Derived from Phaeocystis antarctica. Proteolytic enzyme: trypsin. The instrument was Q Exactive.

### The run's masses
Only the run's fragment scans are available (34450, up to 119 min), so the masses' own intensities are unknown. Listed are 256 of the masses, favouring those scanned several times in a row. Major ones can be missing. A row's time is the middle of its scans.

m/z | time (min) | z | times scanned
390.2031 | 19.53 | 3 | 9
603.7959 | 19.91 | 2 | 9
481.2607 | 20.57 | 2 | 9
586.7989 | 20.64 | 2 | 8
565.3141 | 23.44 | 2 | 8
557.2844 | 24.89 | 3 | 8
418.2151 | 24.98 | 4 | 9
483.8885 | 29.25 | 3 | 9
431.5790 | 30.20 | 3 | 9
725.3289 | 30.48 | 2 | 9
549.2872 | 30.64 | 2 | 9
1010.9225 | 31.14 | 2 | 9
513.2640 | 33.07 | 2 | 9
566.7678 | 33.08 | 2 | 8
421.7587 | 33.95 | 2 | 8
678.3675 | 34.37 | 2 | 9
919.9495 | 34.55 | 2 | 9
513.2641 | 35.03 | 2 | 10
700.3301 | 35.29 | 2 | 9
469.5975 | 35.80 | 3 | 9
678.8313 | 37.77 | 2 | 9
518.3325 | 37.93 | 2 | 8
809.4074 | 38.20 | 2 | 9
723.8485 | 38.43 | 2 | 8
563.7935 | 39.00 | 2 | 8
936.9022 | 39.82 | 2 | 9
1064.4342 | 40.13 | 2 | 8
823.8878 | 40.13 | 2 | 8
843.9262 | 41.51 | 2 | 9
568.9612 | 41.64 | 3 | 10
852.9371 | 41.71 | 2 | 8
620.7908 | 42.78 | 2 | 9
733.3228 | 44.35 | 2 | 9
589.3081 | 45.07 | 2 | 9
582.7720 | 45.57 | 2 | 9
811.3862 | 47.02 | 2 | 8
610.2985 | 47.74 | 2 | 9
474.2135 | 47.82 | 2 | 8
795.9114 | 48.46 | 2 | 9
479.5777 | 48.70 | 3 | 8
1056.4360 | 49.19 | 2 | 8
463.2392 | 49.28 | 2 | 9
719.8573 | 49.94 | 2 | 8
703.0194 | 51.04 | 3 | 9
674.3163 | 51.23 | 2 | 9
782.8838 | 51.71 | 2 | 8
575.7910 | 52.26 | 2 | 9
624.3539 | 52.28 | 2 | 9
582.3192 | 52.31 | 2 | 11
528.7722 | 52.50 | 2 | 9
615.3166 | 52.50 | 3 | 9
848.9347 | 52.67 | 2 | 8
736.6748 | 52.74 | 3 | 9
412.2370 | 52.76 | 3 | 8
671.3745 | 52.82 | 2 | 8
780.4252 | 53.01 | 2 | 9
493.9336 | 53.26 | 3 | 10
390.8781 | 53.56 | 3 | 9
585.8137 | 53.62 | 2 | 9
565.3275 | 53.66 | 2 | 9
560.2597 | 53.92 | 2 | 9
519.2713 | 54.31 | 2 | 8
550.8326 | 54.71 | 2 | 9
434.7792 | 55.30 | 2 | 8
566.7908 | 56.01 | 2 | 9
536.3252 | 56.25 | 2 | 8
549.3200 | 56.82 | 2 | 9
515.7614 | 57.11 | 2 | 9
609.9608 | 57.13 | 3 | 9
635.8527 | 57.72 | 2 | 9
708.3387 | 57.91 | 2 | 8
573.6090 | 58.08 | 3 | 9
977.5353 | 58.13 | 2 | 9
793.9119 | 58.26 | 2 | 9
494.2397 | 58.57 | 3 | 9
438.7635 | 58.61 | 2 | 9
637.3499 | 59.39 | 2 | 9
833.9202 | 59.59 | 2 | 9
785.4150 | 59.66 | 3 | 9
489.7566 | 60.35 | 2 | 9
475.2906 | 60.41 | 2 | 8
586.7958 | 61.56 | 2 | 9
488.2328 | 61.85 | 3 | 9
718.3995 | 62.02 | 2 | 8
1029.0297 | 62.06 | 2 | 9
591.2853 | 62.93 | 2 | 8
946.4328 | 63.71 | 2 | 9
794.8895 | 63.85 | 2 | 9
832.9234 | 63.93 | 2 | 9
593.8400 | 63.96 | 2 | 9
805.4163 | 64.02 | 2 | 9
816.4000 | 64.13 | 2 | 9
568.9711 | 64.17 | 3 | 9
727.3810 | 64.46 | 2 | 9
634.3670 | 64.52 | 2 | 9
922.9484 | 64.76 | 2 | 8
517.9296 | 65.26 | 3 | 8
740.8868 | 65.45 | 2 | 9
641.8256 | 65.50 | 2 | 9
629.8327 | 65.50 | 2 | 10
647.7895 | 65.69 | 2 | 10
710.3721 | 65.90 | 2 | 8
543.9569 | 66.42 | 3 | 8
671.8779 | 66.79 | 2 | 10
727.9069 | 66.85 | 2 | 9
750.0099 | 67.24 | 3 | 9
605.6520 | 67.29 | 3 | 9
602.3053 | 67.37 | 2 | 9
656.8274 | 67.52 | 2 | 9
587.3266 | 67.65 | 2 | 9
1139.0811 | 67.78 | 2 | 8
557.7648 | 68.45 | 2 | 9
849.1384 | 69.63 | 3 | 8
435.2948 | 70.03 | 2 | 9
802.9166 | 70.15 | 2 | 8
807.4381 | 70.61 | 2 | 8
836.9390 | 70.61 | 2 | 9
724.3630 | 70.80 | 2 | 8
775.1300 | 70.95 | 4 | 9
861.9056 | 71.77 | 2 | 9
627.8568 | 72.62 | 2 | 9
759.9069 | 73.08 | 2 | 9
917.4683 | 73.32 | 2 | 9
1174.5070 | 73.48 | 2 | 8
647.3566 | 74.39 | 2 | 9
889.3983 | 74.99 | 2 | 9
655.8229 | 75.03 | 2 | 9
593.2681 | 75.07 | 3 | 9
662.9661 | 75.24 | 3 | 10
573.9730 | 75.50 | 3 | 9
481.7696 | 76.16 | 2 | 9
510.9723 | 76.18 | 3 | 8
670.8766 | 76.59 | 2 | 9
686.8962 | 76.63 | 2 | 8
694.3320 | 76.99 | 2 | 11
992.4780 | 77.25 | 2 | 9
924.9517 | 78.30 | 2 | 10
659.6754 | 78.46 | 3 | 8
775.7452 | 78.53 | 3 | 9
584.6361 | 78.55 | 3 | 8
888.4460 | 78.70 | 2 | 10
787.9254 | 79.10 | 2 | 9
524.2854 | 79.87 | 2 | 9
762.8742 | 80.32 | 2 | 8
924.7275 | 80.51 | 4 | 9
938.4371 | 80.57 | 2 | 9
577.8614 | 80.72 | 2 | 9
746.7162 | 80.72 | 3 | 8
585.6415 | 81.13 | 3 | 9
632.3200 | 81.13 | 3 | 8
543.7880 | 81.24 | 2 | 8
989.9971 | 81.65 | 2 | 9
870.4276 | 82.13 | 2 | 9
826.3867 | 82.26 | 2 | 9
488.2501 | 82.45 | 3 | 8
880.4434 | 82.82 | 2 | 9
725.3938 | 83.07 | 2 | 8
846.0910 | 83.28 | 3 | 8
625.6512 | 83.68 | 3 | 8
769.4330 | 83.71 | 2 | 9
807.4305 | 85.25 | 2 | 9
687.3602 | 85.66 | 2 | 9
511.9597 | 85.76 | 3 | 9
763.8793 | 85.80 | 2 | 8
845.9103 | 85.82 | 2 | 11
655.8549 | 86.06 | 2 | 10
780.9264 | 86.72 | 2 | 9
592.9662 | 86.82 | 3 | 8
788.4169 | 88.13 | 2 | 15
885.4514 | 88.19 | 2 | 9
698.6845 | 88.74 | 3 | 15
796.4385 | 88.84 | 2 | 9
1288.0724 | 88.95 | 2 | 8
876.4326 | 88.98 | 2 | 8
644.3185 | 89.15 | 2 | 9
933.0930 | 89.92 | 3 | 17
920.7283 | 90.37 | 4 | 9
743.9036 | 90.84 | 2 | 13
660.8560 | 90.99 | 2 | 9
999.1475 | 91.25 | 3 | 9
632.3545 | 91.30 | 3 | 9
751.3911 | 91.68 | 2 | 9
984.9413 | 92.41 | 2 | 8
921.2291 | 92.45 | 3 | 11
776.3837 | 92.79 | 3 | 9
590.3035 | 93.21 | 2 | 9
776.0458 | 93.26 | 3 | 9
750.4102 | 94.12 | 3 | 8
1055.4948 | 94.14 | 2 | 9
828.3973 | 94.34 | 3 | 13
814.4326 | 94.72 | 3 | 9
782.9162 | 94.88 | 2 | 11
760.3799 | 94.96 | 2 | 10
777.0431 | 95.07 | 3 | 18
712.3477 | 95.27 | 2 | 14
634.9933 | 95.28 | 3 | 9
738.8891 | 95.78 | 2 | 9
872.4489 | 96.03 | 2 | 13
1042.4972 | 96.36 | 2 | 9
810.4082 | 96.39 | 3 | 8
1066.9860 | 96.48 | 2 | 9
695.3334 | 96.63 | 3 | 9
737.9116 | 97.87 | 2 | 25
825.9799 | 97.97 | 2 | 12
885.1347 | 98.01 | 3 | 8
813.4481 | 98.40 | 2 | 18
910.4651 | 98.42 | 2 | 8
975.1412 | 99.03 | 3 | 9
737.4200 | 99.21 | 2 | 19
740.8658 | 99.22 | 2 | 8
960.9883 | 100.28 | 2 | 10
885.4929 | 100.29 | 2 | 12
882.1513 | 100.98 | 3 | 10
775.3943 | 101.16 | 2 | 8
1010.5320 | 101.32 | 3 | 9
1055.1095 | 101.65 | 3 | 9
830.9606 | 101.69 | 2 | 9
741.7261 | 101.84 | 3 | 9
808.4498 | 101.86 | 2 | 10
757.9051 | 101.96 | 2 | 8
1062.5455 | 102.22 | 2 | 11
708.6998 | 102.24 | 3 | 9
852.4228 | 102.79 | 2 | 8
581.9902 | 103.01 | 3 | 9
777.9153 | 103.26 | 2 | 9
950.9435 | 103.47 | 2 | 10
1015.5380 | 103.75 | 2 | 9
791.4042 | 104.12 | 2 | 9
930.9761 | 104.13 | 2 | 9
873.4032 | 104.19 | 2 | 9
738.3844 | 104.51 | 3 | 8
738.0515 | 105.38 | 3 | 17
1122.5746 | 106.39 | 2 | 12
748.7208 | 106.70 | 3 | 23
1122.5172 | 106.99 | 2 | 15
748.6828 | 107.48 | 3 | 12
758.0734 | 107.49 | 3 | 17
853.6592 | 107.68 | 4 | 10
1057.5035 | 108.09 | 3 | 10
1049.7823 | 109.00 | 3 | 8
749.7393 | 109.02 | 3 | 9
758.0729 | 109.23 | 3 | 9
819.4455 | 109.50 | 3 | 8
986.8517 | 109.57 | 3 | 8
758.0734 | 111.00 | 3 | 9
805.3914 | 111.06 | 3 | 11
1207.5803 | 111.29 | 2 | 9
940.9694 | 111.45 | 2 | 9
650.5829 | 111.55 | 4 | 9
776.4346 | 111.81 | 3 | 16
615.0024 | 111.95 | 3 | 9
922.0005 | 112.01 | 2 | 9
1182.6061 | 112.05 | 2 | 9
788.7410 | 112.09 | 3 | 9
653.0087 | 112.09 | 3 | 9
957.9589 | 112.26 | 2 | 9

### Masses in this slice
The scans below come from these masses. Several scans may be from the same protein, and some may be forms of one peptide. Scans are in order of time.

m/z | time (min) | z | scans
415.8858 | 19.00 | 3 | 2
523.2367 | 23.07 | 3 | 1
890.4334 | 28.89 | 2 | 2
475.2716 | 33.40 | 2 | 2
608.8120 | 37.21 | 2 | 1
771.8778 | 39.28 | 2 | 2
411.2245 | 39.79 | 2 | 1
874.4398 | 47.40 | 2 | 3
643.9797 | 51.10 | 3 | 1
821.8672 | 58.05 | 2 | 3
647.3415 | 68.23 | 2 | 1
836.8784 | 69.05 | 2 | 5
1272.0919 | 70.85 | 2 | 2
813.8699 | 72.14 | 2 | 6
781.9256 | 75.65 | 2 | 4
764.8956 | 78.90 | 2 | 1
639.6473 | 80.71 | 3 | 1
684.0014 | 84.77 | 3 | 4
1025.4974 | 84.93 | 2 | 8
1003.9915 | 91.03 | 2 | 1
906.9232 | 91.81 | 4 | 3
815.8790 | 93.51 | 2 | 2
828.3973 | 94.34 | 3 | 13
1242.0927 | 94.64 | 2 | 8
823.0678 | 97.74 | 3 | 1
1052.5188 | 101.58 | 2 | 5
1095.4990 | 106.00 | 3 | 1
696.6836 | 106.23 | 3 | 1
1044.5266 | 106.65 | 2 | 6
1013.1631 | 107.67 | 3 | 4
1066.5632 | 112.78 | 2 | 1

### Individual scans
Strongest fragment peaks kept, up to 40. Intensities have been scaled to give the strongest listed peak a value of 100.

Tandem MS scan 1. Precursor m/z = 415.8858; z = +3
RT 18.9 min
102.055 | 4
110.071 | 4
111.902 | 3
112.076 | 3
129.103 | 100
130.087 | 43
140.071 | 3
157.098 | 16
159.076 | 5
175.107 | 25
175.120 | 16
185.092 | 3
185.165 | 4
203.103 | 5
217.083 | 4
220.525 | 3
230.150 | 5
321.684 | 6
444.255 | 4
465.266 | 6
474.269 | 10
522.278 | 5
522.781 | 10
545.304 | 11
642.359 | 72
Interpretation: TTDGTKPAGLER - high, 90%
From: Tr-type G domain-containing protein (PANT1444_LOCUS1157, A0A7S0E0A0)
Fragment matches:
102.055,immonium E
159.076,int. GT
175.107,a2
175.120,y1
185.092,b2-H2O
203.103,b2
217.083,int. TD
230.150,int. TK
321.684,y6²⁺
474.269,y4
522.278,y10²⁺
545.304,y5
642.359,y6

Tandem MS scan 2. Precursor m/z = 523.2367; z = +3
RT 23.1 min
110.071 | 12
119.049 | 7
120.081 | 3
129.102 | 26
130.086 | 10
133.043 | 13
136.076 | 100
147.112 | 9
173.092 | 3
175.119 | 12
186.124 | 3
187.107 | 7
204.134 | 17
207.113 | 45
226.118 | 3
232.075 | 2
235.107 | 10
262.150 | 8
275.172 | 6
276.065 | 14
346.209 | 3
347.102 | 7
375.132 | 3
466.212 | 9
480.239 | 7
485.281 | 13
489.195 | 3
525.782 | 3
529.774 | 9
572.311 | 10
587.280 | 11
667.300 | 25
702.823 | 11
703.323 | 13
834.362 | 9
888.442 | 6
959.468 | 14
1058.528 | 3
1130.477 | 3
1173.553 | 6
Interpretation: YAC[Carbamidomethyl]DVAC[Carbamidomethyl]RPEAAGK - very high, 99%
From: Tryptophan synthase beta chain-like PALP domain-containing protein (PANT1444_LOCUS11588, A0A7S0EPT2)
Fragment matches:
129.102,y1-H2O
130.086,y1-NH3
133.043,immonium C(cam)
136.076,immonium Y
147.112,y1
186.124,y2-H2O
187.107,y2-NH3
204.134,y2
207.113,a2
232.075,int. AC[Carbamidomethyl]
235.107,b2
275.172,y3
276.065,int. C[Carbamidomethyl]D
346.209,y4
347.102,int. AC[Carbamidomethyl]D
375.132,int. C[Carbamidomethyl]DV
480.239,y9²⁺
529.774,y10²⁺
572.311,y6
587.280,y11²⁺
667.300,y12²⁺
702.823,y13²⁺
703.323,y13²⁺ isotope
888.442,y8
959.468,y9
1058.528,y10
1173.553,y11

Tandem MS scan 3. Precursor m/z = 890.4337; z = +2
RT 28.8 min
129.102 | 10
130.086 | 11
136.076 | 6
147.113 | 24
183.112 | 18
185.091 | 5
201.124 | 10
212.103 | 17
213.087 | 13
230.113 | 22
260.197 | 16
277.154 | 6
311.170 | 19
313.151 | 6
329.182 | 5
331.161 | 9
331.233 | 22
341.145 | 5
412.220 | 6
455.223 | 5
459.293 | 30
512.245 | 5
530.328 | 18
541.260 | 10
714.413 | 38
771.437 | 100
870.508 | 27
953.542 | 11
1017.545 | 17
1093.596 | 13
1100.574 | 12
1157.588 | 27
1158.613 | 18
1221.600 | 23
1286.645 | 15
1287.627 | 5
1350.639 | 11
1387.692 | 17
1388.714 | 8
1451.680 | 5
Interpretation: VTQTEGM[Oxidation]M[Oxidation]VGPSAGAAIK - very high, 99%
From: Tryptophan synthase beta chain-like PALP domain-containing protein (PANT1444_LOCUS11588, A0A7S0EPT2)
Fragment matches:
129.102,y1-H2O
130.086,y1-NH3
147.113,y1
183.112,b2-H2O
185.091,int. PS
201.124,b2
212.103,int. TQ-H2O
230.113,int. TQ
260.197,y2
311.170,b3-H2O
313.151,int. GPSA
329.182,b3
331.161,int. TQT
331.233,y3
412.220,b4-H2O
455.223,int. PSAGAA
459.293,y5
530.328,y6
541.260,b5-H2O
714.413,y8
771.437,y9
870.508,y10
953.542,y11-CH4SO
1017.545,y11
1100.574,y12-CH4SO
1221.600,y13
1286.645,y14-CH4SO
1350.639,y14
1387.692,y15-CH4SO
1451.680,y15

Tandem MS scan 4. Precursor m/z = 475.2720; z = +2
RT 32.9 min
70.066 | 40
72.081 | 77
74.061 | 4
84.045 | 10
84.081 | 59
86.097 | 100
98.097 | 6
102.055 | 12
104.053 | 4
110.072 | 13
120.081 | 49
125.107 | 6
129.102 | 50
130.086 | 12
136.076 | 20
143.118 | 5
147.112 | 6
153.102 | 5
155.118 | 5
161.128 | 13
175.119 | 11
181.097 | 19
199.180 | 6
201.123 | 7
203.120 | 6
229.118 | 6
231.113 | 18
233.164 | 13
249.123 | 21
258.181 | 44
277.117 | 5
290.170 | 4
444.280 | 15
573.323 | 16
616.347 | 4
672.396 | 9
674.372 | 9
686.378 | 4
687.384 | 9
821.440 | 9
Interpretation: KFGVDIE[Methyl]K - low, 55%; KFGVDIEK[Methyl] - very low, 5%
The fragments leave the site open.
From: Tr-type G domain-containing protein (PANT1444_LOCUS1157, A0A7S0E0A0), if the peptide is right
Fragment matches, assuming the first:
72.081,immonium V
84.081,immonium K-NH3
86.097,immonium L/I
120.081,immonium F
129.102,y1-H2O
130.086,y1-NH3
147.112,y1
290.170,y2
674.372,y6
821.440,y7

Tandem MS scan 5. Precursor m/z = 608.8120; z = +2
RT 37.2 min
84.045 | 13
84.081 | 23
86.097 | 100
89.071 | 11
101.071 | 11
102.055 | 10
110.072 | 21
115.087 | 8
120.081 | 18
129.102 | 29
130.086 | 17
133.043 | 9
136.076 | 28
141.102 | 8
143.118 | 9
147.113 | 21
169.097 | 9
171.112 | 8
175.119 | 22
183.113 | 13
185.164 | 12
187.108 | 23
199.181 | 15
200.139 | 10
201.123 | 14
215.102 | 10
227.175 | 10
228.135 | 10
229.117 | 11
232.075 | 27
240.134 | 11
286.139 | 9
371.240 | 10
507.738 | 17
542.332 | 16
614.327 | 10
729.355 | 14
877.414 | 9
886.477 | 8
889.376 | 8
Interpretation: AC[Carbamidomethyl]VLAC[Carbamidomethyl]PGLQK - high, 90%
From: WD repeat domain phosphoinositide-interacting protein 3 (PANT1444_LOCUS6242, A0A7S0HD02)
Fragment matches:
84.045,immonium Q-NH3
84.081,immonium K-NH3
86.097,immonium L/I
101.071,immonium Q
129.102,y1-H2O
130.086,y1-NH3
133.043,immonium C(cam)
147.113,y1
232.075,b2
542.332,y5
886.477,y8

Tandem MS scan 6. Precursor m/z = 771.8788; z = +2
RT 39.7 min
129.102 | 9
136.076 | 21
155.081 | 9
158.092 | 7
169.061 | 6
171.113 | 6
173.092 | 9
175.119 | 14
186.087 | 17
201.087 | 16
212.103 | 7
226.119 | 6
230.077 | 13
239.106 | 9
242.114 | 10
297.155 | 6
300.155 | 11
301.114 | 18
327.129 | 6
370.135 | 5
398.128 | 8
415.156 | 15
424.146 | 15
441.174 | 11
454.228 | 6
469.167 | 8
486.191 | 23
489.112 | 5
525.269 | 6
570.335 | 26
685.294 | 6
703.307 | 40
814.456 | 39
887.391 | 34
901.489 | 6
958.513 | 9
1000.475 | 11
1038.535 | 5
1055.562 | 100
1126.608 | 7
Interpretation: AEVATALPSPPC[Carbamidomethyl]SDK - high, 90%
From: Tryptophan synthase beta chain-like PALP domain-containing protein (PANT1444_LOCUS11588, A0A7S0EPT2)
Fragment matches:
129.102,y1-H2O
173.092,a2
201.087,b2
300.155,b3
454.228,b5-H2O
525.269,b6-H2O
685.294,y6-H2O
703.307,y6
887.391,y8
1000.475,y9
Likely also present: ANDNAPGSPFPAQVR (2+), giving y1 175.119, b2 186.087, b3 301.114, b4 415.156, b5 486.191, y5 570.335, y7 814.456, y8 901.489, y9 958.513, y10 1055.562

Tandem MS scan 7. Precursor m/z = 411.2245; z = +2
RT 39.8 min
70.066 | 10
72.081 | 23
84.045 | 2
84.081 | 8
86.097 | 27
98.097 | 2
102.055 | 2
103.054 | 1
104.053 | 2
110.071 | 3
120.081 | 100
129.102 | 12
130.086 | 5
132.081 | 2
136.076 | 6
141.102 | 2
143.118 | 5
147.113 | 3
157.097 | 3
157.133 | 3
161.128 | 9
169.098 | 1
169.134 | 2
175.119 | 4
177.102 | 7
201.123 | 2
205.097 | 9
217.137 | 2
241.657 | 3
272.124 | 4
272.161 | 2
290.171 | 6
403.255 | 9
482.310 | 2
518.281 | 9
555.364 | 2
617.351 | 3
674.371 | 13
Interpretation: FGVDIE[Methyl]K - high, 90%
From: Tr-type G domain-containing protein (PANT1444_LOCUS1157, A0A7S0E0A0)
Fragment matches:
72.081,immonium V
84.081,immonium K-NH3
86.097,immonium L/I
120.081,immonium F
129.102,y1-H2O
130.086,y1-NH3
147.113,y1
157.097,int. GV
177.102,a2
205.097,b2
272.124,int. GVD
272.161,y2-H2O
290.171,y2
403.255,y3
518.281,y4
617.351,y5
674.371,y6

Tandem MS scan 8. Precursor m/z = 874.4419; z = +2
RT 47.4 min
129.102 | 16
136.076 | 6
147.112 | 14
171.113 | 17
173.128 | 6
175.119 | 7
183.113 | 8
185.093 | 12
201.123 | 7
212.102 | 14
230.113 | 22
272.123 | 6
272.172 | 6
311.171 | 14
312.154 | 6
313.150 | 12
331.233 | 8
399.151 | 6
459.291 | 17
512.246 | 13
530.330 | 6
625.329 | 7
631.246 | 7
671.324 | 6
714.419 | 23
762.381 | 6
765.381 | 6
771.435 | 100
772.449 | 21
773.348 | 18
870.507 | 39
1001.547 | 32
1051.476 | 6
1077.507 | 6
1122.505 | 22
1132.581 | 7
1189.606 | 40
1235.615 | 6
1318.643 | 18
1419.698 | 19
Against scan 3, the neutral mass is about 31.98 Da lighter. Recurring here: scan 3's b2, y1, y3, y5, y6, y8, y9 and y10. Moved by the same mass: scan 3's y13 to 1189.606, y14 to 1318.643, y15 to 1419.698.
Interpretation: VTQTEGMMVGPSAGAAIK - very high, 99%
From: Tryptophan synthase beta chain-like PALP domain-containing protein (PANT1444_LOCUS11588, A0A7S0EPT2)
Fragment matches:
129.102,y1-H2O
147.112,y1
173.128,a2
183.113,b2-H2O
185.093,int. PS
201.123,b2
212.102,int. TQ-H2O
230.113,int. TQ
311.171,b3-H2O
312.154,b3-NH3
313.150,int. GPSA
331.233,y3
459.291,y5
530.330,y6
714.419,y8
765.381,y16-H2O²⁺
771.435,y9
870.507,y10
1001.547,y11
1132.581,y12
1189.606,y13
1318.643,y14
1419.698,y15

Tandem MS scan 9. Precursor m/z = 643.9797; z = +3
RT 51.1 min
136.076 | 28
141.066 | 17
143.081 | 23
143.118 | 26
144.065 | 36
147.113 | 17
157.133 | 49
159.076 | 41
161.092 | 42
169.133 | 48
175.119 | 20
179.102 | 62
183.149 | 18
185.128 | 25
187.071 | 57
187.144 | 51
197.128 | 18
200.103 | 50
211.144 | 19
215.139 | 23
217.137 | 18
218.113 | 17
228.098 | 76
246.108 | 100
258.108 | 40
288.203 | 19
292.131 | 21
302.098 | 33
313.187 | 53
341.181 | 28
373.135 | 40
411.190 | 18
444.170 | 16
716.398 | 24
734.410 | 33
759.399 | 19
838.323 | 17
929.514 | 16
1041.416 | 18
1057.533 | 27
Interpretation: SGTLADADAADAHPIITM[Dioxidation]K - very low, 35%
From: Tr-type G domain-containing protein (PANT1444_LOCUS1157, A0A7S0E0A0), if the peptide is right
Fragment matches:
147.113,y1
218.113,a3
228.098,b3-H2O
246.108,b3
258.108,int. ADA
292.131,y2-H2O
302.098,int. DAD
341.181,b4-H2O
373.135,int. ADAD
411.190,y3
716.398,y6-H2O
734.410,y6
1057.533,y9

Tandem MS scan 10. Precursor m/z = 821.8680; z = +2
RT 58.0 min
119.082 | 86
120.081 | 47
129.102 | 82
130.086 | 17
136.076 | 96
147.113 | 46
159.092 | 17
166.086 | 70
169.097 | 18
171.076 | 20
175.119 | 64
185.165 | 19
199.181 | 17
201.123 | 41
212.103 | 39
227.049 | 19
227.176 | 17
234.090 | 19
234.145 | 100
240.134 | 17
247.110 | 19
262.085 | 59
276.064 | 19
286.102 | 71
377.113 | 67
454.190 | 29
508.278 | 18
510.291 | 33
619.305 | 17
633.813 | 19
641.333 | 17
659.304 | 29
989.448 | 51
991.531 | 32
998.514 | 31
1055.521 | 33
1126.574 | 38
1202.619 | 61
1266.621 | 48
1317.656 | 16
Interpretation: TC[Carbamidomethyl]DPNGPLM[Oxidation]MYISK - high, 95%
From: Tr-type G domain-containing protein (PANT1444_LOCUS1157, A0A7S0E0A0)
Fragment matches:
129.102,y1-H2O
130.086,y1-NH3
136.076,immonium Y
147.113,y1
234.090,a2
234.145,y2
262.085,b2
377.113,b3
510.291,y4
633.813,y11²⁺
641.333,y5
991.531,y9-CH4SO
1055.521,y9
1202.619,y11-CH4SO
1266.621,y11
1317.656,y12-CH4SO

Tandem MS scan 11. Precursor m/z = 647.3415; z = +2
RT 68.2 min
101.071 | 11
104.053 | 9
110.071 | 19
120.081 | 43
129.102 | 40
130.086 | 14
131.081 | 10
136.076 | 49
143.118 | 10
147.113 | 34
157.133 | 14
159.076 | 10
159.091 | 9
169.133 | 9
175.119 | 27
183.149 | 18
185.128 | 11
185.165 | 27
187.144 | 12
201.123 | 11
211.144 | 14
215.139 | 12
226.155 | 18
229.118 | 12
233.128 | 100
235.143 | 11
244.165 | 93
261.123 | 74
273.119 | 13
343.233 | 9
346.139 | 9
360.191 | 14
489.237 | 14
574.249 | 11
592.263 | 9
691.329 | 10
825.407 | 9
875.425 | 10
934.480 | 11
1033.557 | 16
Interpretation: PYVEVDTFVPK - very high, 99%
From: Uncharacterized protein (PANT1444_LOCUS4317, A0A7S0E5Z5)
Fragment matches:
120.081,immonium F
129.102,y1-H2O
130.086,y1-NH3
136.076,immonium Y
147.113,y1
201.123,int. VE-CO
226.155,y2-H2O
229.118,int. VE
233.128,a2
244.165,y2
261.123,b2
343.233,y3
360.191,b3
489.237,b4
934.480,y8
1033.557,y9

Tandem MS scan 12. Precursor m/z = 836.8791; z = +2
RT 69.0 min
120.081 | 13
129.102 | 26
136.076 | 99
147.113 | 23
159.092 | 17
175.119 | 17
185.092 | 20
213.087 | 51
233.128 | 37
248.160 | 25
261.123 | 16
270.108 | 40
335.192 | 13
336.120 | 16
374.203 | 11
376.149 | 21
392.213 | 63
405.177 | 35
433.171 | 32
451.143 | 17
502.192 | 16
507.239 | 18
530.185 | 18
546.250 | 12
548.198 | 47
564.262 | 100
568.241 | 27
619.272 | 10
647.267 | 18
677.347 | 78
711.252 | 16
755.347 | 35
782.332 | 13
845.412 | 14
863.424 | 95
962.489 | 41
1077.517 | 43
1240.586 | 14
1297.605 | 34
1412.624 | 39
Interpretation: YPDGYDVWLGDGSTK - very high, 99%
From: Uncharacterized protein (PANT1444_LOCUS4317, A0A7S0E5Z5)
Fragment matches:
129.102,y1-H2O
136.076,immonium Y
147.113,y1
159.092,immonium W
185.092,int. PD-CO
213.087,int. PD
233.128,a2
248.160,y2
261.123,b2
270.108,int. PDG
335.192,y3
336.120,int. DGY
374.203,y4-H2O
376.149,b3
392.213,y4
405.177,a4
433.171,b4
451.143,int. DGYD
507.239,y5
546.250,y6-H2O
548.198,int. PDGYD
564.262,y6
647.267,int. PDGYDV
677.347,y7
755.347,y14²⁺
845.412,y8-H2O
863.424,y8
962.489,y9
1077.517,y10
1240.586,y11
1297.605,y12
1412.624,y13

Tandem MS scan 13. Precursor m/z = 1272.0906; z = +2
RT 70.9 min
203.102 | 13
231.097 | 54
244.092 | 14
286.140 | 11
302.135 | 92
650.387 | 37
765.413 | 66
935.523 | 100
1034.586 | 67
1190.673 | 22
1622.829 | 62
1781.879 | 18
Interpretation: TEAVDSC[Carbamidomethyl]SAGNTC[Carbamidomethyl]GVVGIDQYIVK - high, 90%
From: Tr-type G domain-containing protein (PANT1444_LOCUS1157, A0A7S0E0A0)
Fragment matches:
203.102,a2
231.097,b2
244.092,int. DQ
286.140,int. AVD
302.135,b3
650.387,y5
765.413,y6
935.523,y8
1034.586,y9
1190.673,y11
1622.829,y15

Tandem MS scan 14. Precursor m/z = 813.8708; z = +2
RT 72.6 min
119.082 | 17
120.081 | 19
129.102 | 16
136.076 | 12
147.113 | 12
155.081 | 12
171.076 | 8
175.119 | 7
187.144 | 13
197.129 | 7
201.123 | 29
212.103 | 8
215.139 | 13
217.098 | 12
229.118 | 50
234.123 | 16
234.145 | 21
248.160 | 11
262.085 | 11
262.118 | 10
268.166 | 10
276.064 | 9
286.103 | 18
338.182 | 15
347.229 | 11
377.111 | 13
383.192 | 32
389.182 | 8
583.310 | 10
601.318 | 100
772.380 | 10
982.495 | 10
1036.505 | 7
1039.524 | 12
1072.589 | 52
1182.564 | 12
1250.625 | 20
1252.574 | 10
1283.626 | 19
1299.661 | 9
Against scan 10, this peptide measures about 15.99 Da lighter. The peaks in common include scan 10's b2, b3, y1 and y2. Moved by the same mass: that scan's y9 to 1039.524, y11 to 1250.625.
Interpretation: TC[Carbamidomethyl]DPNGPLMMYISK - very high, 99%
From: Tr-type G domain-containing protein (PANT1444_LOCUS1157, A0A7S0E0A0)
Fragment matches:
129.102,y1-H2O
136.076,immonium Y
147.113,y1
234.145,y2
262.085,b2
347.229,y3
377.111,b3
772.380,y6
1039.524,y9
1250.625,y11

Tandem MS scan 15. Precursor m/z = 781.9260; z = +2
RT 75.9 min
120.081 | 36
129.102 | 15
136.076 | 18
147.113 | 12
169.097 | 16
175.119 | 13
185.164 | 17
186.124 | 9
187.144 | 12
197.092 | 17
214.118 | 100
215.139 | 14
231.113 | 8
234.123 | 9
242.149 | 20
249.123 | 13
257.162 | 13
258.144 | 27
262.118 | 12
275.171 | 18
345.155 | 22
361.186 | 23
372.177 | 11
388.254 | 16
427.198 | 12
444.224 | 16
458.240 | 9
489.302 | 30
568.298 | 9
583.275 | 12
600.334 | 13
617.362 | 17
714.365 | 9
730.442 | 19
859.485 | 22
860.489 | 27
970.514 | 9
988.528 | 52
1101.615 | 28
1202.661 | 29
Interpretation: VNFTIEELQTIQK - very high, 99%
From: Tr-type G domain-containing protein (PANT1444_LOCUS1157, A0A7S0E0A0)
Fragment matches:
120.081,immonium F
129.102,y1-H2O
147.113,y1
186.124,a2
187.144,int. TI-CO
197.092,b2-NH3
214.118,b2
215.139,int. TI
231.113,int. FT-H2O
234.123,int. NF-CO
242.149,int. LQ
249.123,int. FT
257.162,y2-H2O
258.144,y2-NH3
262.118,int. NF
275.171,y2
361.186,b3
372.177,int. IEE
388.254,y3
444.224,b4-H2O
489.302,y4
600.334,y5-NH3
617.362,y5
730.442,y6
859.485,y7
970.514,y8-H2O
988.528,y8
1101.615,y9
1202.661,y10

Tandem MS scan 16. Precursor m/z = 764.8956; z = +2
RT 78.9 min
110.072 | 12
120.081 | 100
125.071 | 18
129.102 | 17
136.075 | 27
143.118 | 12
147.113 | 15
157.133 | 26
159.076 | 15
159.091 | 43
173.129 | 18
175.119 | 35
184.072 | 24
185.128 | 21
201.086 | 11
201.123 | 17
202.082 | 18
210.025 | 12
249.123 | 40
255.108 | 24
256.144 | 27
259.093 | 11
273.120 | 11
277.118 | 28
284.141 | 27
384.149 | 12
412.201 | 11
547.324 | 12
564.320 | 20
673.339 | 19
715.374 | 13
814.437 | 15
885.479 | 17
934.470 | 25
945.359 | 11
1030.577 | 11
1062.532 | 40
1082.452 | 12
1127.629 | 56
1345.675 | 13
Interpretation: GGSAEPSEADLLAALK - high, 90%
From: Uncharacterized protein (PANT1444_LOCUS19391, A0A7S0I1L3)
Fragment matches:
129.102,y1-H2O
147.113,y1
184.072,b3-H2O
202.082,b3
255.108,b4-H2O
273.120,b4
384.149,b5-H2O
564.320,y11²⁺
1030.577,y10
1127.629,y11

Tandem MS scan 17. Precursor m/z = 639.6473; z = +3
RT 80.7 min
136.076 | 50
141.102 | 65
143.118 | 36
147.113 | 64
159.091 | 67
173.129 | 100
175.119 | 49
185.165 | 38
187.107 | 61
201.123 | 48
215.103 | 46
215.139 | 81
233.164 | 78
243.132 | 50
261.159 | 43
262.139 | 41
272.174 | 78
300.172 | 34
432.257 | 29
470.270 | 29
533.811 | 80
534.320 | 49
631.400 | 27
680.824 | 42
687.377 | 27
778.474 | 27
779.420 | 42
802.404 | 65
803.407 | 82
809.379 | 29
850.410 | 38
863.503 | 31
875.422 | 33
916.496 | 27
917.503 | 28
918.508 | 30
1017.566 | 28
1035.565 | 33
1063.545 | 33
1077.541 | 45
Interpretation: IWAWGPDNNGPNIVVDK, carrying a sodium ion in place of a proton (+21.982 Da) at an undetermined site - low, 40%
From: Tr-type G domain-containing protein (PANT1444_LOCUS1157, A0A7S0E0A0), if the peptide is right
Fragment matches:
147.113,y1
159.091,immonium W
262.139,y2
272.174,a2
300.172,b2
680.824,y13²⁺
809.379,y15²⁺

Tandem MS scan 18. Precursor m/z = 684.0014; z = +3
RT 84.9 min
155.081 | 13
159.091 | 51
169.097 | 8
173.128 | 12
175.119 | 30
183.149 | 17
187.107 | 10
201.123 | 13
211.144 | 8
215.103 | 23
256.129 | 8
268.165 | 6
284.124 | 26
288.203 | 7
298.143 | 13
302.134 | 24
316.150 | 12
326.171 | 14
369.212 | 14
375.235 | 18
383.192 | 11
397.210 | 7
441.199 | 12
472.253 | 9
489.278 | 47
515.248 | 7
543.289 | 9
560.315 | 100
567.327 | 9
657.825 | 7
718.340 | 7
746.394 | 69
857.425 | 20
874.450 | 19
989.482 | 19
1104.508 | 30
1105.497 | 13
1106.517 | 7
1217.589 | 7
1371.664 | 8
Interpretation: VDSLYTGPLDDQWANSIR - very high, 99%
From: Tr-type G domain-containing protein (PANT1444_LOCUS1157, A0A7S0E0A0)
Fragment matches:
155.081,int. GP
159.091,immonium W
173.128,int. SL-CO
175.119,y1
183.149,int. PL-CO
187.107,a2
201.123,int. SL
211.144,int. PL
215.103,b2
256.129,int. TGP
268.165,int. GPL
284.124,b3-H2O
288.203,y2
302.134,b3
316.150,int. DSL
326.171,int. PLD
369.212,int. TGPL
375.235,y3
383.192,int. GPLD
397.210,b4-H2O
441.199,int. PLDD
472.253,y4-NH3
489.278,y4
543.289,y5-NH3
560.315,y5
657.825,y11²⁺
718.340,b7-H2O
746.394,y6
857.425,y7-NH3
874.450,y7
989.482,y8
1104.508,y9
1217.589,y10
1371.664,y12

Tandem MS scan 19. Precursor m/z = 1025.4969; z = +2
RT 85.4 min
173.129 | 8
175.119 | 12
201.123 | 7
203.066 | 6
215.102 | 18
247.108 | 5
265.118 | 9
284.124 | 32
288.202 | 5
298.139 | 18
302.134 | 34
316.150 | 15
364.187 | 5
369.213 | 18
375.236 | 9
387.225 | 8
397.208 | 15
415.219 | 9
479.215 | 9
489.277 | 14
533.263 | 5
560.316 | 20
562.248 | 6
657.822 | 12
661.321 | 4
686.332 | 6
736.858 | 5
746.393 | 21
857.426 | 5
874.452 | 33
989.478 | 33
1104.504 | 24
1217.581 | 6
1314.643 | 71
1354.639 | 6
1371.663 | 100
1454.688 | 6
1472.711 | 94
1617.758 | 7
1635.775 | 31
Same neutral mass as scan 18, in a different charge state. Shared peaks include that scan's y5, y6, y7, y8, y9, y10, y11²⁺ and y12.
Interpretation: VDSLYTGPLDDQWANSIR - very high, 99%
From: Tr-type G domain-containing protein (PANT1444_LOCUS1157, A0A7S0E0A0)
Fragment matches:
173.129,int. SL-CO
175.119,y1
201.123,int. SL
203.066,int. DS
215.102,b2
247.108,int. YT-H2O
265.118,int. YT
284.124,b3-H2O
288.202,y2
298.139,int. DSL-H2O
302.134,b3
316.150,int. DSL
364.187,int. SLY
369.213,int. TGPL
375.236,y3
387.225,a4
397.208,b4-H2O
415.219,b4
479.215,int. DSLY
489.277,y4
560.316,y5
657.822,y11²⁺
661.321,b6-H2O
686.332,y12²⁺
736.858,y13²⁺
746.393,y6
857.426,y7-NH3
874.452,y7
989.478,y8
1104.504,y9
1217.581,y10
1314.643,y11
1354.639,y12-NH3
1371.663,y12
1454.688,y13-H2O
1472.711,y13
1617.758,y14-H2O
1635.775,y14

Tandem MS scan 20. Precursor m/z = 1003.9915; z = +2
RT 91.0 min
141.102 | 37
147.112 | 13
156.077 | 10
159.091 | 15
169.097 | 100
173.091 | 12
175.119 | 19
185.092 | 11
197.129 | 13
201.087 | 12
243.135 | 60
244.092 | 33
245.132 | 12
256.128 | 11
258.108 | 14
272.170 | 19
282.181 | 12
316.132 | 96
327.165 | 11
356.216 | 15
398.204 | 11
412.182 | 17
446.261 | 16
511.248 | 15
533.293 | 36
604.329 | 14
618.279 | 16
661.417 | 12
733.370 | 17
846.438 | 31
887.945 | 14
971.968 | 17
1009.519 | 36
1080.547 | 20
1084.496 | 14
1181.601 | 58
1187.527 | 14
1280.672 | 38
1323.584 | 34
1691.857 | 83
Interpretation: PAM[Oxidation]PANEVTAYLEASGLEK - very high, 99%
From: Tryptophan synthase beta chain-like PALP domain-containing protein (PANT1444_LOCUS11588, A0A7S0EPT2)
Fragment matches:
141.102,a2
147.112,y1
169.097,b2
173.091,int. TA
201.087,int. EA
243.135,int. LE
244.092,int. NE
316.132,b3
412.182,int. PANE
446.261,y4
511.248,int. PANEV
533.293,y5
604.329,y6
733.370,y7
1009.519,y9
1080.547,y10
1181.601,y11
1280.672,y12
1691.857,y16

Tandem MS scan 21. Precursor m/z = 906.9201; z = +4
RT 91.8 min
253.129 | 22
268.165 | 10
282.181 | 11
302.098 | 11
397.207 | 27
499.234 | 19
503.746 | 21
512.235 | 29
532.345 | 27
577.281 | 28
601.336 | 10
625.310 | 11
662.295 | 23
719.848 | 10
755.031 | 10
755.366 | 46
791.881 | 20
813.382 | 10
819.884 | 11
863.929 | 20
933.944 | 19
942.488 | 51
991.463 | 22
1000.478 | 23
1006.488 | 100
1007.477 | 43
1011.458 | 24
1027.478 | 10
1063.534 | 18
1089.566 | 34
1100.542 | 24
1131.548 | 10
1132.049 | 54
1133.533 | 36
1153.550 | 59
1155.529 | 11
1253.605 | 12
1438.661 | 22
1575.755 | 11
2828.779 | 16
Interpretation: AC[Carbamidomethyl]PLGYGIDDAQTPLADDIEAGEVFPDM[Oxidation]DQK[Carboxymethyl]AK - very low, 30%
From: Tr-type G domain-containing protein (PANT1444_LOCUS1157, A0A7S0E0A0), if the peptide is right
Fragment matches:
499.234,b5
577.281,y9²⁺
662.295,b6
719.848,y12²⁺
755.031,y20³⁺
755.366,y13²⁺
819.884,y14²⁺
933.944,y16²⁺
991.463,y17²⁺
1132.049,y20²⁺
1153.550,y9
1438.661,y12

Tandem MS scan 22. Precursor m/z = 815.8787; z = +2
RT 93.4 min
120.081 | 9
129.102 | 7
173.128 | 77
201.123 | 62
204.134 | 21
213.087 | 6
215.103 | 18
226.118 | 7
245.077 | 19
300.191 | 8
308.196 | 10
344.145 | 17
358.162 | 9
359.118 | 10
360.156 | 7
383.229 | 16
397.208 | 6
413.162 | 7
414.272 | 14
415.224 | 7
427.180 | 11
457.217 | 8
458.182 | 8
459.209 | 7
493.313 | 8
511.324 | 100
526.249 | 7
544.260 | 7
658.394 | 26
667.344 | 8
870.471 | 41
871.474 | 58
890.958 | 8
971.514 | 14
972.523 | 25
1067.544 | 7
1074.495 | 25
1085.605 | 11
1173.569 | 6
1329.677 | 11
Interpretation: DAGDVVPDDWLW[Oxidation]AR - very low, 15%; DAGDVVPDDW[Oxidation]LWAR - very low, 15%
The fragments leave the site open.
From: Uncharacterized protein (PANT1444_LOCUS4317, A0A7S0E5Z5), if the peptide is right
Fragment matches, assuming the first:
359.118,b4
458.182,b5
1074.495,y8
1173.569,y9

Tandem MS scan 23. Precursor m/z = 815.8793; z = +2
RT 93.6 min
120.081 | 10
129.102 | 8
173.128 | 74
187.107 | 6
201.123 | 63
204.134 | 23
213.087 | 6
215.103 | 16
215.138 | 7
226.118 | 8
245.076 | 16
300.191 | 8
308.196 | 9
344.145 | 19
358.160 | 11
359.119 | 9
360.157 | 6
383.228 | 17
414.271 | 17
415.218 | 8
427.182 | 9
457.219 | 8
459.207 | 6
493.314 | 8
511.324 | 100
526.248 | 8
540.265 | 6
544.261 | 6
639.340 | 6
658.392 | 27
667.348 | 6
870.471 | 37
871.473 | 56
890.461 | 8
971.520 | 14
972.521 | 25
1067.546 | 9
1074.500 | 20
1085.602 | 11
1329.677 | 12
Interpretation: DAGDVVPDDW[Oxidation]LWAR - very low, 15%; DAGDVVPDDWLW[Oxidation]AR - very low, 15%
The fragments leave the site open.
From: Uncharacterized protein (PANT1444_LOCUS4317, A0A7S0E5Z5), if the peptide is right
Fragment matches, assuming the first:
359.119,b4
1074.500,y8

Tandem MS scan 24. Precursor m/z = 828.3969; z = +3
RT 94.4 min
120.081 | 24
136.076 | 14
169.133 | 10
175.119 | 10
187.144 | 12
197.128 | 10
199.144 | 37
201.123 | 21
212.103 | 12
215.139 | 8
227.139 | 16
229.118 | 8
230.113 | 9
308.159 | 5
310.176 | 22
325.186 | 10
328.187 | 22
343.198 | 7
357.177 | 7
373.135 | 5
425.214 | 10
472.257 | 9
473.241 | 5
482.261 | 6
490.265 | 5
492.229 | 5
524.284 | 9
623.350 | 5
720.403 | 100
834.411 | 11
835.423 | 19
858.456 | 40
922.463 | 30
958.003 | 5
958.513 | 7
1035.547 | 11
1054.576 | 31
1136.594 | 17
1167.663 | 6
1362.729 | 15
Interpretation: DLQEDFM[Oxidation]NGAPITISDPVVSYR - very high, 98%
From: Tr-type G domain-containing protein (PANT1444_LOCUS1157, A0A7S0E0A0)
Fragment matches:
120.081,immonium F
136.076,immonium Y
169.133,int. PV-CO
175.119,y1
187.144,int. IT-CO
197.128,int. PV
199.144,int. VV
201.123,a2
215.139,int. IT
229.118,b2
357.177,b3
373.135,int. QED
425.214,y3
524.284,y4
623.350,y5
720.403,y6
835.423,y7
922.463,y8
1035.547,y9
1136.594,y10

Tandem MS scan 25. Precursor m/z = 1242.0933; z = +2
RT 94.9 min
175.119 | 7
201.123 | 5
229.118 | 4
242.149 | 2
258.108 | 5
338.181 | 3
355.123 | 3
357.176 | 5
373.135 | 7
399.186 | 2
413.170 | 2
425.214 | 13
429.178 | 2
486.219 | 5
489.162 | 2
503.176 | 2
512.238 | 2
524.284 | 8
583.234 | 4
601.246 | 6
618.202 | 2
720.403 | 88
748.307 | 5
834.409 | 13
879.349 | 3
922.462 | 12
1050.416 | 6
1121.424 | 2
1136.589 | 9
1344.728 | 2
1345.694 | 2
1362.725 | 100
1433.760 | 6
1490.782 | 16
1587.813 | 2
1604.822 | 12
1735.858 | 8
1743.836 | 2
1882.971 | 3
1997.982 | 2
The same neutral mass as scan 24, in a different charge state. A modification may sit on another residue here, which would move the fragments between the two sites. Shared peaks include scan 24's b2, b3, y1, y3, y4, y6, y8 and y10.
Interpretation: DLQEDFMNGAP[Oxidation]ITISDPVVSYR - very high, 99%
From: Tr-type G domain-containing protein (PANT1444_LOCUS1157, A0A7S0E0A0)
Fragment matches:
175.119,y1
201.123,a2
229.118,b2
242.149,int. LQ
258.108,int. QE
338.181,y2
355.123,int. QED-H2O
357.176,b3
373.135,int. QED
399.186,int. SDPV
425.214,y3
486.219,b4
524.284,y4
583.234,b5-H2O
601.246,b5
720.403,y6
748.307,b6
879.349,b7
922.462,y8
1050.416,b9
1136.589,y10
1344.728,y12-H2O
1345.694,y12-NH3
1362.725,y12
1433.760,y13
1490.782,y14
1587.813,y15-NH3
1604.822,y15
1735.858,y16
1997.982,y18

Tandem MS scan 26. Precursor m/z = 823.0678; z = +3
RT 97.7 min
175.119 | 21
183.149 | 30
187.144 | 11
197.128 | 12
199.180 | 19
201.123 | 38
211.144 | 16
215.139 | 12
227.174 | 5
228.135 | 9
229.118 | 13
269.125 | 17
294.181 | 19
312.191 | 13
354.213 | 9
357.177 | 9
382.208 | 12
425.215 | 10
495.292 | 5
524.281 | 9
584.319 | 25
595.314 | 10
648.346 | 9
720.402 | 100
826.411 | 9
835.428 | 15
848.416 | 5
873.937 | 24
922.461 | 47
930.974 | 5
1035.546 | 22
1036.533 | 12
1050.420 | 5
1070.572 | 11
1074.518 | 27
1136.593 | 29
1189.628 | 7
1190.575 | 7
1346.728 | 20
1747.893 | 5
Compared with scan 24, the neutral mass is about 15.99 Da lighter. Shared peaks include scan 24's y1, y3, y4, y6, y7, y8, y9 and y10.
Interpretation: DLQEDFMNGAPITISDPVVSYR - very high, 99%
From: Tr-type G domain-containing protein (PANT1444_LOCUS1157, A0A7S0E0A0)
Fragment matches:
175.119,y1
183.149,int. PI-CO
187.144,int. IT-CO
197.128,int. PV
201.123,a2
211.144,int. PI
215.139,int. IT
229.118,b2
294.181,int. PIT-H2O
312.191,int. PIT
357.177,b3
425.215,y3
524.281,y4
720.402,y6
835.428,y7
922.461,y8
1035.546,y9
1050.420,b9
1136.593,y10
1346.728,y12

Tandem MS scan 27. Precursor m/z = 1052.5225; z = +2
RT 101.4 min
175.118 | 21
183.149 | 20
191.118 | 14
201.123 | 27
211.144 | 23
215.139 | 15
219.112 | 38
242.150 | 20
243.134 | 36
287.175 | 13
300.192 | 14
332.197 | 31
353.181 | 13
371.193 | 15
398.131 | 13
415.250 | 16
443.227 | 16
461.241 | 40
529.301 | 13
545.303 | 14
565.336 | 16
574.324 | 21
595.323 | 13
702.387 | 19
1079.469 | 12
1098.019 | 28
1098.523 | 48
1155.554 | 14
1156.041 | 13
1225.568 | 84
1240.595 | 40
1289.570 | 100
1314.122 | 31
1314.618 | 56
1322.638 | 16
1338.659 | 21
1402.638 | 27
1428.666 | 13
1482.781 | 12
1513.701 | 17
Interpretation: AFLELQLPSDDM[Oxidation]YTAFVK - high, 90%
From: Tr-type G domain-containing protein (PANT1444_LOCUS1157, A0A7S0E0A0)
Fragment matches:
191.118,a2
219.112,b2
332.197,b3
353.181,int. ELQ-H2O
371.193,int. ELQ
443.227,b4-H2O
461.241,b4
565.336,y5
574.324,b5
702.387,b6
1225.568,y11-CH4SO
1289.570,y11
1338.659,y12-CH4SO
1402.638,y12
1513.701,y13-NH3

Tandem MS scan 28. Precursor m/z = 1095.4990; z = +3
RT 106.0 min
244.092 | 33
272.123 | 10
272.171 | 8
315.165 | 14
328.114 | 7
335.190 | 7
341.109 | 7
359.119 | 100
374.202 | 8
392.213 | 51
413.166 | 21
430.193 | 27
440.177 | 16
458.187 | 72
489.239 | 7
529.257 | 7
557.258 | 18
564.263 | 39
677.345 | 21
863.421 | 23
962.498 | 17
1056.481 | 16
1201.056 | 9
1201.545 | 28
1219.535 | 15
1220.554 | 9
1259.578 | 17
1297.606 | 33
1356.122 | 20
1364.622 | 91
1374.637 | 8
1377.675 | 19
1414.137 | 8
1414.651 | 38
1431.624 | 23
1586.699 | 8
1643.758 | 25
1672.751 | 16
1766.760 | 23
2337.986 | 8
Interpretation: DAGDVVPDDW[Oxidation]LWARYPDGYDVWLGDGSTK - very low, 15%; DAGDVVPDDWLW[Oxidation]ARYPDGYDVWLGDGSTK - very low, 15%
The fragments leave the site open.
From: Uncharacterized protein (PANT1444_LOCUS4317, A0A7S0E5Z5), if the peptide is right
Fragment matches, assuming the first:
244.092,b3
272.123,int. GDV
328.114,int. PDD
335.190,y3
341.109,b4-H2O
359.119,b4
374.202,y4-H2O
392.213,y4
430.193,a5
440.177,b5-H2O
458.187,b5
489.239,y5-H2O
529.257,a6
557.258,b6
564.263,y6
677.345,y7
863.421,y8
962.498,y9
1201.056,y20²⁺
1297.606,y12
1356.122,y23-NH3²⁺
1364.622,y23²⁺
1414.137,y24²⁺
1672.751,y15

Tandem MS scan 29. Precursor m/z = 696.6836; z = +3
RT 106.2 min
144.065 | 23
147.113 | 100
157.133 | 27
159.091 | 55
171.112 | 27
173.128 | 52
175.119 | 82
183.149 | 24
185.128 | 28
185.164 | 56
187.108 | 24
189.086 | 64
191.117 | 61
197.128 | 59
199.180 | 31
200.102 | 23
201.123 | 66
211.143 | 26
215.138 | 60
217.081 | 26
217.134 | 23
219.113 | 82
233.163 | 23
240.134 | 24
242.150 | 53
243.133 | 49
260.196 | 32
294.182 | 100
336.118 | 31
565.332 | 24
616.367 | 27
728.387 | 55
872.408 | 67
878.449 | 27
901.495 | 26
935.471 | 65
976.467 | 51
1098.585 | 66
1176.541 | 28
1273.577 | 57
Relative to scan 27, the neutral mass is about 16.00 Da lighter. Shared peaks include scan 27's b2 and y5. Shifted by that mass: that scan's y11 to 1273.577.
Interpretation: AFLELQLPSDDMYTAFVK - high, 90%
From: Tr-type G domain-containing protein (PANT1444_LOCUS1157, A0A7S0E0A0)
Fragment matches:
147.113,y1
191.117,a2
197.128,y3²⁺
219.113,b2
565.332,y5
728.387,y6
935.471,y16²⁺
1176.541,y10
1273.577,y11

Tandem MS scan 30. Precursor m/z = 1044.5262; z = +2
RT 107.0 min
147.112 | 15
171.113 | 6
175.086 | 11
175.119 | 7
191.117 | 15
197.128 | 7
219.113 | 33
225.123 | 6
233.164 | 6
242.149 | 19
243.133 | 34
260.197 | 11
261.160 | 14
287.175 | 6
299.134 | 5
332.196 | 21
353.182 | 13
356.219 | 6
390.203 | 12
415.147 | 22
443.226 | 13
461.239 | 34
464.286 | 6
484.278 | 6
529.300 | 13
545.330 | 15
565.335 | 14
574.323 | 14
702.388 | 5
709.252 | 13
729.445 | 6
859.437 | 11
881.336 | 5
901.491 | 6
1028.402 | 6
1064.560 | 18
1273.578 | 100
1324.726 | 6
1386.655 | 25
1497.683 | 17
Same neutral mass as scan 29, at another charge. Shared peaks include that scan's b2, y1, y5 and y11.
Interpretation: AFLELQLPSDDMYTAFVK - very high, 99%
From: Tr-type G domain-containing protein (PANT1444_LOCUS1157, A0A7S0E0A0)
Fragment matches:
147.112,y1
191.117,a2
219.113,b2
225.123,int. LE-H2O
233.164,int. FL-CO
242.149,int. LQ
243.133,int. LE
261.160,int. FL
332.196,b3
356.219,int. LEL
390.203,int. FLE
415.147,int. PSDD
443.226,b4-H2O
461.239,b4
464.286,y4
484.278,int. LELQ
565.335,y5
574.323,b5
702.388,b6
709.252,int. PSDDMY
859.437,y7
1273.578,y11
1386.655,y12
1497.683,y13-NH3

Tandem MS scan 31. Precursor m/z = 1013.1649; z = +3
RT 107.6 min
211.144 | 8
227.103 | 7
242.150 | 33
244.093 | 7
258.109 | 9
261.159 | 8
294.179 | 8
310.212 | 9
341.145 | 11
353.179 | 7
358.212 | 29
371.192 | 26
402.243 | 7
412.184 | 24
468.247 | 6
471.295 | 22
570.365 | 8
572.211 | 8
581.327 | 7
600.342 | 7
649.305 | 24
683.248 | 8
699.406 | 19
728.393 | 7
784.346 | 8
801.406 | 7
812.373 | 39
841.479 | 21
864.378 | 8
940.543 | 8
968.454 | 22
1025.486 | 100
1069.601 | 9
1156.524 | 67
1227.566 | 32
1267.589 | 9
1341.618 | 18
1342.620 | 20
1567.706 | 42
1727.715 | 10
Interpretation: LQEPIFLVEIQC[Carbamidomethyl]PENAMGGVYSC[Carbamidomethyl]LNR - high, 90%
From: Tr-type G domain-containing protein (PANT1444_LOCUS1157, A0A7S0E0A0)
Fragment matches:
211.144,int. PI
227.103,int. EP
242.150,b2
244.093,int. EN
258.109,int. QE
261.159,int. IF
341.145,int. PEN
353.179,b3-H2O
358.212,int. PIF
371.192,b3
402.243,y3
412.184,int. PENA
468.247,b4
471.295,int. PIFL
570.365,int. PIFLV
581.327,b5
649.305,y5
699.406,int. PIFLVE
728.393,b6
784.346,y14²⁺
812.373,y6
841.479,b7
864.378,y15²⁺
940.543,b8
968.454,y8
1025.486,y9
1069.601,b9
1156.524,y10
1227.566,y11
1341.618,y12
1342.620,y12 isotope
1567.706,y14
1727.715,y15

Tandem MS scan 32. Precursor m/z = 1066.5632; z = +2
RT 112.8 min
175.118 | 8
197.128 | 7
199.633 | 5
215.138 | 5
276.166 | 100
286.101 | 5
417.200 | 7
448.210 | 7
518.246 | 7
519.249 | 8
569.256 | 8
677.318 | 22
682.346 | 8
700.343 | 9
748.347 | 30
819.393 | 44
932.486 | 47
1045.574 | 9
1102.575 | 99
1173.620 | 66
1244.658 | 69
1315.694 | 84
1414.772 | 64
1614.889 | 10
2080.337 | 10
Interpretation: STLTDSLVAAAGIIAASAAGDTR - very high, 99%
From: Tr-type G domain-containing protein (PANT1444_LOCUS1157, A0A7S0E0A0)
Fragment matches:
175.118,y1
197.128,int. TL-H2O
215.138,int. TL
276.166,y2
417.200,int. LTDS
448.210,y4
518.246,b5
519.249,y5
677.318,y7
700.343,b7-H2O
748.347,y8
819.393,y9
932.486,y10
1045.574,y11
1102.575,y12
1173.620,y13
1244.658,y14
1315.694,y15
1414.772,y16
1614.889,y18

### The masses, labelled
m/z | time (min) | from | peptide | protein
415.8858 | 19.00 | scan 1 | TTDGTKPAGLER | Tr-type G domain-containing protein (A0A7S0E0A0)
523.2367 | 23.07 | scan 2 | YAC[Carbamidomethyl]DVAC[Carbamidomethyl]RPEAAGK | Tryptophan synthase beta chain-like PALP domain-containing protein (A0A7S0EPT2)
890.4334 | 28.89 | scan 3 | VTQTEGM[Oxidation]M[Oxidation]VGPSAGAAIK | Tryptophan synthase beta chain-like PALP domain-containing protein (A0A7S0EPT2)
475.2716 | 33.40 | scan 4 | KFGVDIE[Methyl]K (uncertain) | Tr-type G domain-containing protein (A0A7S0E0A0), if the peptide is right
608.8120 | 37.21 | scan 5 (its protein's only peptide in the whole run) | AC[Carbamidomethyl]VLAC[Carbamidomethyl]PGLQK | WD repeat domain phosphoinositide-interacting protein 3 (A0A7S0HD02) (rests on one peptide)
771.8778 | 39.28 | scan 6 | AEVATALPSPPC[Carbamidomethyl]SDK | Tryptophan synthase beta chain-like PALP domain-containing protein (A0A7S0EPT2)
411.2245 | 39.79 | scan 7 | FGVDIE[Methyl]K | Tr-type G domain-containing protein (A0A7S0E0A0)
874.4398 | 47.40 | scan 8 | VTQTEGMMVGPSAGAAIK | Tryptophan synthase beta chain-like PALP domain-containing protein (A0A7S0EPT2)
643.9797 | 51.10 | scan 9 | SGTLADADAADAHPIITM[Dioxidation]K (only a guess) | Tr-type G domain-containing protein (A0A7S0E0A0), if the peptide is right
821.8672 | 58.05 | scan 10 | TC[Carbamidomethyl]DPNGPLM[Oxidation]MYISK | Tr-type G domain-containing protein (A0A7S0E0A0)
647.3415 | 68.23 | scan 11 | PYVEVDTFVPK | Uncharacterized protein (A0A7S0E5Z5)
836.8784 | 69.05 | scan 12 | YPDGYDVWLGDGSTK | Uncharacterized protein (A0A7S0E5Z5)
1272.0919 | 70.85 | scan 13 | TEAVDSC[Carbamidomethyl]SAGNTC[Carbamidomethyl]GVVGIDQYIVK | Tr-type G domain-containing protein (A0A7S0E0A0)
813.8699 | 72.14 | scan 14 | TC[Carbamidomethyl]DPNGPLMMYISK | Tr-type G domain-containing protein (A0A7S0E0A0)
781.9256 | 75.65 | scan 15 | VNFTIEELQTIQK | Tr-type G domain-containing protein (A0A7S0E0A0)
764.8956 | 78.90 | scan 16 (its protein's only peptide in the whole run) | GGSAEPSEADLLAALK | Uncharacterized protein (A0A7S0I1L3) (rests on one peptide)
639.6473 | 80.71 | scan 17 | IWAWGPDNNGPNIVVDK with a sodium ion in place of a proton (+21.982 Da); the site is not settled (only a guess) | Tr-type G domain-containing protein (A0A7S0E0A0), if the peptide is right
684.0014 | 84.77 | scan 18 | VDSLYTGPLDDQWANSIR | Tr-type G domain-containing protein (A0A7S0E0A0)
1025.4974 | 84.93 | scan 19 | VDSLYTGPLDDQWANSIR | Tr-type G domain-containing protein (A0A7S0E0A0)
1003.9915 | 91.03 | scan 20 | PAM[Oxidation]PANEVTAYLEASGLEK | Tryptophan synthase beta chain-like PALP domain-containing protein (A0A7S0EPT2)
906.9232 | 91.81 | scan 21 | AC[Carbamidomethyl]PLGYGIDDAQTPLADDIEAGEVFPDM[Oxidation]DQK[Carboxymethyl]AK (only a guess) | Tr-type G domain-containing protein (A0A7S0E0A0), if the peptide is right
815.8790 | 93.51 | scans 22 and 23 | DAGDVVPDDWLW[Oxidation]AR (only a guess) | Uncharacterized protein (A0A7S0E5Z5), if the peptide is right
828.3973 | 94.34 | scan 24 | DLQEDFM[Oxidation]NGAPITISDPVVSYR | Tr-type G domain-containing protein (A0A7S0E0A0)
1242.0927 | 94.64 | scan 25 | DLQEDFMNGAP[Oxidation]ITISDPVVSYR | Tr-type G domain-containing protein (A0A7S0E0A0)
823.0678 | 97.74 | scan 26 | DLQEDFMNGAPITISDPVVSYR | Tr-type G domain-containing protein (A0A7S0E0A0)
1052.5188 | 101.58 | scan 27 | AFLELQLPSDDM[Oxidation]YTAFVK | Tr-type G domain-containing protein (A0A7S0E0A0)
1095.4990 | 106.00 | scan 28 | DAGDVVPDDW[Oxidation]LWARYPDGYDVWLGDGSTK (only a guess) | Uncharacterized protein (A0A7S0E5Z5), if the peptide is right
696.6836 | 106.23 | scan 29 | AFLELQLPSDDMYTAFVK | Tr-type G domain-containing protein (A0A7S0E0A0)
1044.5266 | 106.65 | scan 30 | AFLELQLPSDDMYTAFVK | Tr-type G domain-containing protein (A0A7S0E0A0)
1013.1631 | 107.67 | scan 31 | LQEPIFLVEIQC[Carbamidomethyl]PENAMGGVYSC[Carbamidomethyl]LNR | Tr-type G domain-containing protein (A0A7S0E0A0)
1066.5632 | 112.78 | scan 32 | STLTDSLVAAAGIIAASAAGDTR | Tr-type G domain-containing protein (A0A7S0E0A0)

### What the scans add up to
- Scans 1, 7, 10, 13, 14, 15, 18, 19, 24, 25, 26, 27, 29, 30, 31 and 32: 10 peptides of Tr-type G domain-containing protein (PANT1444_LOCUS1157, A0A7S0E0A0). These scans cover residues 2-14, 33-55, 161-178, 231-237, 258-269, 351-382, 440-463, 544-565 and 732-757 of its 849 residues. Scans 4, 9, 17 and 21 may belong here too.
- Scans 2, 3, 6, 8 and 20: 4 peptides of Tryptophan synthase beta chain-like PALP domain-containing protein (PANT1444_LOCUS11588, A0A7S0EPT2). These scans cover residues 2-20, 324-355 and 379-393 of its 406 residues.
- Scans 11 and 12: 2 peptides of Uncharacterized protein (PANT1444_LOCUS4317, A0A7S0E5Z5). These scans cover residues 80-90 and 213-227 of its 277 residues. Scans 22, 23 and 28 may belong here too.